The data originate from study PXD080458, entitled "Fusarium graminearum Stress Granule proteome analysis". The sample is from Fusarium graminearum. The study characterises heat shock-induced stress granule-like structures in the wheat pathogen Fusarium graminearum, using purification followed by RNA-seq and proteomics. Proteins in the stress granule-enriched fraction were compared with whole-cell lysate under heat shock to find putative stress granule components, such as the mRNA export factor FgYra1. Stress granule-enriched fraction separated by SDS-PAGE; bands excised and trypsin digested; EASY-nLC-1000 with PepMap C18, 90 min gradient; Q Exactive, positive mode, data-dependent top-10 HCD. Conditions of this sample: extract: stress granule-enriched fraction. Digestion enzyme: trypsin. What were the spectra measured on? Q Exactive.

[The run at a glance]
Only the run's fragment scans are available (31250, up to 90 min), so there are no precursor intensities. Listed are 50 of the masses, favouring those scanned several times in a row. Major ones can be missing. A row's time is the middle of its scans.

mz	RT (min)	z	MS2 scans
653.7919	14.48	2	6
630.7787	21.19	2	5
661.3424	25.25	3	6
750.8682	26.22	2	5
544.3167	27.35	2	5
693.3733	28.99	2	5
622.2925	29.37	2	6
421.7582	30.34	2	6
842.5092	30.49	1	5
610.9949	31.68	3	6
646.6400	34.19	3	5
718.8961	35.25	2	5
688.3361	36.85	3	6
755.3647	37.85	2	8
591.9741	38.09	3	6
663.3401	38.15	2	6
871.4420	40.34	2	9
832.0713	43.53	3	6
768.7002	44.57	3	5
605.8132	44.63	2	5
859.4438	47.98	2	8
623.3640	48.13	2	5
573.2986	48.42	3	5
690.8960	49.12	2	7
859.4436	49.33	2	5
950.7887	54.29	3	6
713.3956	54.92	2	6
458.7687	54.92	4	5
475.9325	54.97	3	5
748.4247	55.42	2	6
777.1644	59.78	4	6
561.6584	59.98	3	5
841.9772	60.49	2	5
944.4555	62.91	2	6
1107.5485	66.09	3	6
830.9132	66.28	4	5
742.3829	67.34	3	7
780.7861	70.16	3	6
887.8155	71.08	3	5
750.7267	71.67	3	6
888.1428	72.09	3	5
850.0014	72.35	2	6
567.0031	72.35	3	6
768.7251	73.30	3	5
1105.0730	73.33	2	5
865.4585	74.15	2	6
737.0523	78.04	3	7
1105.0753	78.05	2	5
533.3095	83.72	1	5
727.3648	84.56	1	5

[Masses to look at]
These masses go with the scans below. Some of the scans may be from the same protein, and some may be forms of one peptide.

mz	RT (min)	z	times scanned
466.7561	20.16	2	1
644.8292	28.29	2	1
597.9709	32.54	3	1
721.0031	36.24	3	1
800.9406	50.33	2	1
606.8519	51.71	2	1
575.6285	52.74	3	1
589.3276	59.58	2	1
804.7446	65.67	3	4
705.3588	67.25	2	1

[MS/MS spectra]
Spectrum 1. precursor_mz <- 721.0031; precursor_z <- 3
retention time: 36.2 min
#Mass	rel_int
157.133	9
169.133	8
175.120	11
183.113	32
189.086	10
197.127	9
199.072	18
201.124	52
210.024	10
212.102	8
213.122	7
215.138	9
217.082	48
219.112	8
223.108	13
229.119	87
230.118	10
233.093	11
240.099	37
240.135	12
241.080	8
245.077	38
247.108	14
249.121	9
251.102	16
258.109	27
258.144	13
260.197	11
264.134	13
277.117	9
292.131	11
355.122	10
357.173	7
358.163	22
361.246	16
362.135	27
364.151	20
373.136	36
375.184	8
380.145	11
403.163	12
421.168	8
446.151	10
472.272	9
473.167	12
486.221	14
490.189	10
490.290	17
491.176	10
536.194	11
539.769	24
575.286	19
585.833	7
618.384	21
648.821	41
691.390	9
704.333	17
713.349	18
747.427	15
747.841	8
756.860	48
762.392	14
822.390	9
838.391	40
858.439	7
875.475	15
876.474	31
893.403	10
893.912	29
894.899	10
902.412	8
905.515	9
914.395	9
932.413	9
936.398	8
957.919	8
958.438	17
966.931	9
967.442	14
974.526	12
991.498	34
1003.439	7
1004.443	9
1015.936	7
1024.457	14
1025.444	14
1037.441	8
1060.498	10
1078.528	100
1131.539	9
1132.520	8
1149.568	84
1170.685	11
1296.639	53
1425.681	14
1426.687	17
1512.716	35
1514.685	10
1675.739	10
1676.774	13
What it could be:
* LDEQYSEFASDEEKETIK (90%)
Fragment assignments: 1078.528 y9 | 229.119 b2 | 1149.568 y10 | 1296.639 y11 | 201.124 a2 | 756.860 y13²⁺ | 217.082 internal SE | 648.821 y11²⁺ | 838.391 y14²⁺ | 245.077 internal DE | 240.099 internal EQ-H2O | 373.136 internal DEQ | 1512.716 y13 | 991.498 y8 | 876.474 y7 | 893.912 y15-NH3²⁺ | 362.135 internal YSE-H2O | 258.109 internal EQ | 539.769 y9²⁺ | 358.163 b3 | 618.384 y5 | 364.151 internal SEF | 575.286 y10²⁺ | 199.072 internal SE-H2O | 713.349 y12²⁺ | 1426.687 y12 iso1 | 490.290 y4 | 958.438 y16-NH3²⁺ | 704.333 y12-H2O²⁺ | 251.102 internal YS | 361.246 y3 | 747.427 y6 | 1024.457 y17²⁺ | 1425.681 y12 | 486.221 b4 | 223.108 internal YS-CO | 258.144 internal EK | 264.134 internal QY-CO | 240.135 internal EK-H2O | 233.093 internal YS-H2O | 260.197 y2 | 292.131 internal QY | 380.145 internal YSE | 189.086 internal SE-CO | 215.138 internal TI | 197.127 internal TI-H2O | 902.412 y15²⁺ | 219.112 internal FA | 1015.936 y17-NH3²⁺

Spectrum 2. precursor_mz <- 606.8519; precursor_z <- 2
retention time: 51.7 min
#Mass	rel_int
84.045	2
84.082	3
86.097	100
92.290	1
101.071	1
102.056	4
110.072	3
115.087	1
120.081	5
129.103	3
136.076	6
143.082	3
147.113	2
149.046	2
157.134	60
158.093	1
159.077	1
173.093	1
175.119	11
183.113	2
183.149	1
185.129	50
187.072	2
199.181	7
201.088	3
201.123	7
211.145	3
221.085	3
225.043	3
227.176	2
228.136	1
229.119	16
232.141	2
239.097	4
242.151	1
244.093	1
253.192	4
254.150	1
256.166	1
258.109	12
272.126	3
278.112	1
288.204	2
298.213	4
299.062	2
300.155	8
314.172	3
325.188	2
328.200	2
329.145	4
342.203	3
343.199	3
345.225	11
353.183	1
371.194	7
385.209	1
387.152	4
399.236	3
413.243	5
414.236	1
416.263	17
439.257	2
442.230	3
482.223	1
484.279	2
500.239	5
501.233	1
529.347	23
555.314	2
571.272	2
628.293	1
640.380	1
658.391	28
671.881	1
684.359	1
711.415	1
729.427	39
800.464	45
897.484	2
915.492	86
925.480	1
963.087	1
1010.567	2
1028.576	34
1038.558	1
What it could be:
* ALIDAAEIAGLR (99%)
Fragment assignments: 86.097 immonium L/I | 915.492 y9 | 157.134 a2 | 185.129 b2 | 800.464 y8 | 729.427 y7 | 1028.576 y10 | 658.391 y6 | 529.347 y5 | 416.263 y4 | 229.119 internal ID | 258.109 internal DAA | 175.119 y1 | 345.225 y3 | 300.155 internal IDA | 371.194 internal IDAA | 199.181 internal LI-CO | 201.123 internal ID-CO | 413.243 b4 | 298.213 b3 | 387.152 internal DAAE | 102.056 immonium E | 272.126 internal AAE | 399.236 y4-NH3 | 143.082 internal AA | 201.088 internal AE | 342.203 internal LID | 314.172 internal AEI | 227.176 internal LI | 484.279 b5 | 328.200 y3-NH3 | 897.484 y9-H2O | 84.045 immonium E-H2O | 555.314 b6 | 187.072 internal DA | 1010.567 y10-H2O | 288.204 y2 | 159.077 internal DA-CO | 115.087 internal AA-CO | 711.415 y7-H2O | 385.209 internal AAEI | 173.093 internal AE-CO | 242.151 internal IAG | 684.359 b7 | 158.093 y1-NH3 | 640.380 y6-H2O

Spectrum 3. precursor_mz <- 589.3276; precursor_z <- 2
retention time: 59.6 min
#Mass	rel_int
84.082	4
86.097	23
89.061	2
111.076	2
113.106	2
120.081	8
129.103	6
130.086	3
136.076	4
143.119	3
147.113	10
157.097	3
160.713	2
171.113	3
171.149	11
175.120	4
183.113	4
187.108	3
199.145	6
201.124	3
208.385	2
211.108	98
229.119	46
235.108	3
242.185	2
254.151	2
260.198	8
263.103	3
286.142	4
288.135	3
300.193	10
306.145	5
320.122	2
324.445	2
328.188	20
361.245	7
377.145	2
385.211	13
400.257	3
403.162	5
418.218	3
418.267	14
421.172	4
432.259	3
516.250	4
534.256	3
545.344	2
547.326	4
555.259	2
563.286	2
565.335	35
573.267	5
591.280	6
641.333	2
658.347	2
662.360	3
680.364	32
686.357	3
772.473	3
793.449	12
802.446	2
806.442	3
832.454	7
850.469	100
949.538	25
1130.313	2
What it could be:
* (+42.01)-SVVGIDFGTLK (99%)
Fragment assignments: 850.469 y8 | 211.108 b2-H2O | 229.119 b2 | 565.335 y5 | 680.364 y6 | 949.538 y9 | 86.097 immonium L/I | 328.188 b3 | 418.267 y4 | 385.211 b4 | 793.449 y7 | 171.149 internal VV-CO | 147.113 y1 | 300.193 a3 | 120.081 immonium F | 260.198 y2 | 361.245 y3 | 832.454 y8-H2O | 129.103 y1-H2O | 199.145 internal VV | 306.145 internal FGT | 286.142 internal GID | 421.172 internal DFGT | 547.326 y5-H2O | 84.082 immonium K-NH3 | 235.108 internal DF-CO | 400.257 y4-H2O | 157.097 internal VG | 143.119 internal GI-CO | 263.103 internal DF | 171.113 internal GI | 201.124 a2 | 288.135 internal FGT-H2O | 130.086 y1-NH3 | 242.185 y2-H2O

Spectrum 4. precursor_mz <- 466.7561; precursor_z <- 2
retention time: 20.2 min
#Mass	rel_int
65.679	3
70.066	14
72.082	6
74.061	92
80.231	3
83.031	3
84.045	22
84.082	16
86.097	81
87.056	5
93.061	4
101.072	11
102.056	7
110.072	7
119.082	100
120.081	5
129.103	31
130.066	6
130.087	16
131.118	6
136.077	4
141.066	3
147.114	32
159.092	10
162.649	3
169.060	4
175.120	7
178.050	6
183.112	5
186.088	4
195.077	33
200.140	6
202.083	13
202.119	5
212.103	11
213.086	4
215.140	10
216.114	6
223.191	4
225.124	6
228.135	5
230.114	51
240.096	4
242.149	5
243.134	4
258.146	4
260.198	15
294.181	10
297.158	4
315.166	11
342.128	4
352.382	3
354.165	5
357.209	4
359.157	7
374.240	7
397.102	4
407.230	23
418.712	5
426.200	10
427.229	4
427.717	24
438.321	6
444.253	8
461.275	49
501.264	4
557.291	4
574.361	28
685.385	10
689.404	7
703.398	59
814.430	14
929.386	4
What it could be:
* TQEISNLK (99%)
Fragment assignments: 74.061 a1 | 86.097 immonium L/I | 703.398 y6 | 230.114 b2 | 461.275 y4 | 147.114 y1 | 129.103 y1-H2O | 574.361 y5 | 407.230 y7-H2O²⁺ | 84.045 immonium E-H2O | 84.082 immonium K-NH3 | 130.087 y1-NH3 | 260.198 y2 | 814.430 y7-NH3 | 202.083 internal SN | 315.166 internal ISN | 212.103 b2-H2O | 101.072 immonium Q | 215.140 internal EI-CO | 685.385 y6-H2O | 444.253 y4-NH3 | 359.157 b3 | 374.240 y3 | 102.056 immonium E | 200.140 internal NL-CO | 225.124 internal EI-H2O | 87.056 immonium N | 202.119 a2 | 228.135 internal NL | 213.086 b2-NH3 | 243.134 internal EI | 297.158 internal ISN-H2O | 342.128 b3-NH3

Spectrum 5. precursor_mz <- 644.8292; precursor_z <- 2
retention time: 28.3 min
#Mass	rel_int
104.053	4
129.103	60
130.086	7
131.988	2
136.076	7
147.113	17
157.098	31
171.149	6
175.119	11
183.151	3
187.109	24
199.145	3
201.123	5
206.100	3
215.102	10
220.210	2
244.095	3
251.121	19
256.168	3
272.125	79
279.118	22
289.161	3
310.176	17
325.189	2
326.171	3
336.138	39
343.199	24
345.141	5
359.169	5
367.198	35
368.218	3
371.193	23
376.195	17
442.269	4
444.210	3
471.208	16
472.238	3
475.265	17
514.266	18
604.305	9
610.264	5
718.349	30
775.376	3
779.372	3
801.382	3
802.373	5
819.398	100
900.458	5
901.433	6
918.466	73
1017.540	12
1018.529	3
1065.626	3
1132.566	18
What it could be:
* GVDVVTNEVSNR (99%)
Fragment assignments: 819.398 y7 | 272.125 b3 | 918.466 y8 | 129.103 a2 | 157.098 b2 | 718.349 y6 | 343.199 a4 | 187.109 internal VS | 371.193 b4 | 1132.566 y10 | 376.195 y3 | 475.265 y4 | 1017.540 y9 | 175.119 y1 | 215.102 internal VD | 604.305 y5 | 901.433 y8-NH3 | 171.149 internal VV-CO | 201.123 internal VT | 345.141 internal TNE | 359.169 y3-NH3 | 802.373 y7-NH3 | 900.458 y8-H2O | 244.095 internal NE | 199.145 internal VV | 801.382 y7-H2O | 289.161 y2 | 444.210 internal VTNE

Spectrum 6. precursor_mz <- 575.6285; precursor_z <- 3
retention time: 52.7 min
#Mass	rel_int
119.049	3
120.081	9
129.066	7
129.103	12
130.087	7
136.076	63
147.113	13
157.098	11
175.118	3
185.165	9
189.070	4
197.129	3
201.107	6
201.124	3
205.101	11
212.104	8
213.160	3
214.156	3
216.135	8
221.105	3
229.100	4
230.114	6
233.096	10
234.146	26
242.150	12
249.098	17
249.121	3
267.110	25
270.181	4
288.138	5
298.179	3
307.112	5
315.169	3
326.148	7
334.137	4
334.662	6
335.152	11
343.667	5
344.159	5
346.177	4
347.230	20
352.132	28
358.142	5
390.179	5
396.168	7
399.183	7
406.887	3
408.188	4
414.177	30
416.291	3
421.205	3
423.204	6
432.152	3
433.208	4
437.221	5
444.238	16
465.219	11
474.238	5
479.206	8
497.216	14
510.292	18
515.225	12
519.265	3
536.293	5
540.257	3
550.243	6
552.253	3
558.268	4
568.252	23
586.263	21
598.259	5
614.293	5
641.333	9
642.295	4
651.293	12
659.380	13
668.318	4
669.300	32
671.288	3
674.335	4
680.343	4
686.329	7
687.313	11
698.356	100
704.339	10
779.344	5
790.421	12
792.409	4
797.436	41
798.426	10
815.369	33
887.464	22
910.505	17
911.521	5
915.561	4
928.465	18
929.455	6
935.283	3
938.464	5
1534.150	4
What it could be:
* EHFTATQLVGMYLSK (99%)
Fragment assignments: 698.356 y6 | 136.076 immonium Y | 797.436 y7 | 815.369 b7 | 669.300 b6-H2O | 414.177 b3 | 352.132 internal GMY | 234.146 y2 | 267.110 b2 | 568.252 b5-H2O | 586.263 b5 | 347.230 y3 | 510.292 y4 | 928.465 b8 | 910.505 y8 | 249.098 b2-H2O | 497.216 b4-H2O | 147.113 y1 | 129.103 y1-H2O | 242.150 internal QL | 515.225 b4 | 335.152 b6-H2O²⁺ | 687.313 b6 | 465.219 internal GMYL | 157.098 internal VG | 798.426 y14²⁺ | 641.333 y5 | 185.165 internal LV-CO | 120.081 immonium F | 216.135 y2-H2O | 212.104 internal TQ-H2O | 396.168 b3-H2O | 130.087 y1-NH3 | 399.183 b7-H2O²⁺ | 230.114 internal TQ | 288.138 internal VGM | 344.159 b6²⁺ | 408.188 b7²⁺ | 189.070 internal GM | 270.181 internal LVG | 680.343 y6-H2O | 558.268 a5 | 213.160 internal LV | 201.124 internal LS | 214.156 internal QL-CO

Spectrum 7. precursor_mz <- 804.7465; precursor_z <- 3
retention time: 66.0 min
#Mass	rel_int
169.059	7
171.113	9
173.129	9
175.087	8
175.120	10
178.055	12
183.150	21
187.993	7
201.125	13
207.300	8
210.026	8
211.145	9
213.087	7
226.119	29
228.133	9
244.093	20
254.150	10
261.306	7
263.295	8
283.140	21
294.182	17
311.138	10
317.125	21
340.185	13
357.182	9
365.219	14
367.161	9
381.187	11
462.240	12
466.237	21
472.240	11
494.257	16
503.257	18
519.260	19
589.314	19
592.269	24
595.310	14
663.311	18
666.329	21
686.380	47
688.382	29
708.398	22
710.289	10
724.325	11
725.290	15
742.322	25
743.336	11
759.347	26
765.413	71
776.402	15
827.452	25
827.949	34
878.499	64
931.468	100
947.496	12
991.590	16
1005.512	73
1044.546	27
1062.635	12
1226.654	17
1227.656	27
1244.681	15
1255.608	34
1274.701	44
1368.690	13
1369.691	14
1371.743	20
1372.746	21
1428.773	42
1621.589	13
What it could be:
* VRDFAVQDIISYPIEFGWEK (99%)
Fragment assignments: 931.468 b8 | 1005.512 y8 | 1255.608 y10 | 688.382 b6 | 1227.656 b11-NH3 | 1044.546 b9 | 666.329 y5 | 466.237 b8²⁺ | 589.314 b5 | 519.260 y4 | 503.257 y8²⁺ | 1226.654 b11-H2O | 494.257 y8-H2O²⁺ | 1244.681 b11 | 1369.691 y11 iso1 | 1368.690 y11 | 462.240 y3 | 947.496 b16²⁺ | 357.182 internal QDI

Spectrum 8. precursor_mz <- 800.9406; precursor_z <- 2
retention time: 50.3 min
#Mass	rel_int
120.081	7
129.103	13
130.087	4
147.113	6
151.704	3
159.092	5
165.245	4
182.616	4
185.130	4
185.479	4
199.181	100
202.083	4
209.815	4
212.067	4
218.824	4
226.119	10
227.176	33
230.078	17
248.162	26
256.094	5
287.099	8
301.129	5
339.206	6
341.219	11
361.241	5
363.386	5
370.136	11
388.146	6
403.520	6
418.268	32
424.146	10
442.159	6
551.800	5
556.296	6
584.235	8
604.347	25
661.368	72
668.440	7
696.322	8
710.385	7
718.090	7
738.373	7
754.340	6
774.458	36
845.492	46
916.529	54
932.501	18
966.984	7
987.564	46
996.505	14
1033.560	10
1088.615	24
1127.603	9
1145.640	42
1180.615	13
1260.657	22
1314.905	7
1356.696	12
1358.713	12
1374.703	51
What it could be:
* LINDGTAAALGWGITK (99%)
Fragment assignments: 199.181 a2 | 661.368 y6 | 916.529 y9 | 1374.703 y14 | 845.492 y8 | 987.564 y10 | 1145.640 y12 | 774.458 y7 | 227.176 b2 | 418.268 y4 | 248.162 y2 | 604.347 y5 | 1088.615 y11 | 1260.657 y13 | 230.078 internal ND | 129.103 y1-H2O | 1356.696 y14-H2O | 341.219 b3 | 287.099 internal NDG | 738.373 b8-H2O | 147.113 y1 | 388.146 internal NDGT | 159.092 immonium W | 361.241 y3 | 301.129 internal GWG | 185.130 internal AL | 202.083 internal ND-CO | 130.087 y1-NH3

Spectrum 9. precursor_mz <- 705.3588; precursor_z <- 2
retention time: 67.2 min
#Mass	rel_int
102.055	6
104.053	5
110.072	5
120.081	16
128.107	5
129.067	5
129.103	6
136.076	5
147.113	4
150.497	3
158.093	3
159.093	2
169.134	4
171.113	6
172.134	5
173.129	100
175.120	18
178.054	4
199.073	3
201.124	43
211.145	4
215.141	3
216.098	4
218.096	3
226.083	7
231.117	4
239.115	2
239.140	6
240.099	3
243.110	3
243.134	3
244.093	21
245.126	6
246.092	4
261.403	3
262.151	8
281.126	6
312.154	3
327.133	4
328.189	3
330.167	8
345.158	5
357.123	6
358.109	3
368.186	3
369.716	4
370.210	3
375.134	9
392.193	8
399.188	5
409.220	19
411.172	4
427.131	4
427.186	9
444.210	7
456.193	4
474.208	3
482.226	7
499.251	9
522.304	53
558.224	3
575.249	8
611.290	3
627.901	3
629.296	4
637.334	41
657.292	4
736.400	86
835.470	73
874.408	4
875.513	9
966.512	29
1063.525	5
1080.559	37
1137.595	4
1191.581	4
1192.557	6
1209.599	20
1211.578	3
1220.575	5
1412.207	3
What it could be:
* SLENMVVDIFSR (99%)
Fragment assignments: 173.129 a2 | 736.400 y6 | 835.470 y7 | 522.304 y4 | 201.124 b2 | 637.334 y5 | 1080.559 y9 | 966.512 y8 | 244.093 internal EN | 1209.599 y10 | 409.220 y3 | 175.120 y1 | 120.081 immonium F | 375.134 internal ENM | 427.186 b4-NH3 | 575.249 b5 | 262.151 y2 | 392.193 y3-NH3 | 330.167 b3 | 444.210 b4 | 226.083 internal EN-H2O | 357.123 internal ENM-H2O | 1192.557 y10-NH3 | 245.126 y2-NH3 | 102.055 immonium E | 1063.525 y9-NH3 | 104.053 immonium M | 345.158 internal NMV | 216.098 internal EN-CO | 1191.581 y10-H2O | 246.092 internal NM | 657.292 b6-NH3 | 231.117 internal MV | 328.189 internal VDI | 218.096 internal NM-CO | 558.224 b5-NH3 | 243.134 internal LE | 312.154 b3-H2O | 215.141 internal LE-CO | 158.093 y1-NH3

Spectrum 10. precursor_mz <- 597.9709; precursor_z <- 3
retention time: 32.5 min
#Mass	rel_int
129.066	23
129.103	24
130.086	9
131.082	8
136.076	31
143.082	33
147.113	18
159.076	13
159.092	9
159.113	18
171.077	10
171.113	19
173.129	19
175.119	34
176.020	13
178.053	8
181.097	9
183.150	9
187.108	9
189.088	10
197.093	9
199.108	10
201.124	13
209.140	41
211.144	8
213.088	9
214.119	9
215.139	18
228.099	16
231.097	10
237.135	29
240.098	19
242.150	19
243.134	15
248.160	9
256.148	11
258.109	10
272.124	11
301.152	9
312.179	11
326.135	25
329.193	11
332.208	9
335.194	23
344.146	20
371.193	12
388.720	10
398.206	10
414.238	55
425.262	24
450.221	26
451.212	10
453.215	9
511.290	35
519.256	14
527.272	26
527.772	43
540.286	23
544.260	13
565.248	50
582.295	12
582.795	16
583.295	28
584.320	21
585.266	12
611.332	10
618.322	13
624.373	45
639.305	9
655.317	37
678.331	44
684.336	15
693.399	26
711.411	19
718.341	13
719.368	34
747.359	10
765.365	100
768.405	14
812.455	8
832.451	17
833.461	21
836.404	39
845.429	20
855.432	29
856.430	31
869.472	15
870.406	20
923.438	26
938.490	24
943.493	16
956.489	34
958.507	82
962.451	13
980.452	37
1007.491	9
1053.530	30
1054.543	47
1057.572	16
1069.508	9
What it could be:
* KGDLPISTGSASLDDSTK (99%)
Fragment assignments: 765.365 y7 | 414.238 b4 | 565.248 y5 | 624.373 b6 | 678.331 y6 | 836.404 y8 | 980.452 y10 | 511.290 b5 | 923.438 y9 | 450.221 y4 | 693.399 b7-H2O | 129.103 y1-H2O | 938.490 b10-H2O | 335.194 y3 | 344.146 internal LDD | 711.411 b7 | 147.113 y1 | 869.472 b9 | 962.451 y10-H2O | 256.148 b5²⁺ | 199.108 b4-NH3²⁺ | 747.359 y7-H2O | 453.215 y9-H2O²⁺ | 159.092 y3-H2O²⁺ | 130.086 y1-NH3 | 301.152 b3 | 248.160 y2 | 812.455 b8

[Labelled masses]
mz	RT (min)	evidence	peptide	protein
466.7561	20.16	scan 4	TQEISNLK	Uncharacterized protein (A0A2H3H8F9)
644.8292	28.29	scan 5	GVDVVTNEVSNR	Uncharacterized protein (A0A2H3H8F9)
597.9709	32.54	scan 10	KGDLPISTGSASLDDSTK	Uncharacterized protein (A0A2H3H8F9)
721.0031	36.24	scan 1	LDEQYSEFASDEEKETIK	Uncharacterized protein (A0A2H3H8F9)
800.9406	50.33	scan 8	LINDGTAAALGWGITK	Uncharacterized protein (A0A2H3H8F9)
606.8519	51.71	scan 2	ALIDAAEIAGLR	Uncharacterized protein (A0A2H3H8F9)
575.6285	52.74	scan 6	EHFTATQLVGMYLSK	Uncharacterized protein (A0A2H3H8F9)
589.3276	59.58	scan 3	(+42.01)-SVVGIDFGTLK	Uncharacterized protein (A0A2H3H8F9)
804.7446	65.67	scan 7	VRDFAVQDIISYPIEFGWEK	Uncharacterized protein (A0A2H3H8F9)
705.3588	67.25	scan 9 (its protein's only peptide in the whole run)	SLENMVVDIFSR	Phenylalanine--tRNA ligase, mitochondrial (A0A2H3GAX5) (rests on one peptide)

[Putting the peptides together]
- Scans 1, 2, 3, 4, 5, 6, 7, 8 and 10: 9 peptides of Uncharacterized protein (FUG_LOCUS511931, A0A2H3H8F9, Gibberella zeae). These scans cover residues 2-12, 22-33, 54-61, 109-123, 154-165, 169-184, 387-406, 608-625 and 663-680 of its 778 residues.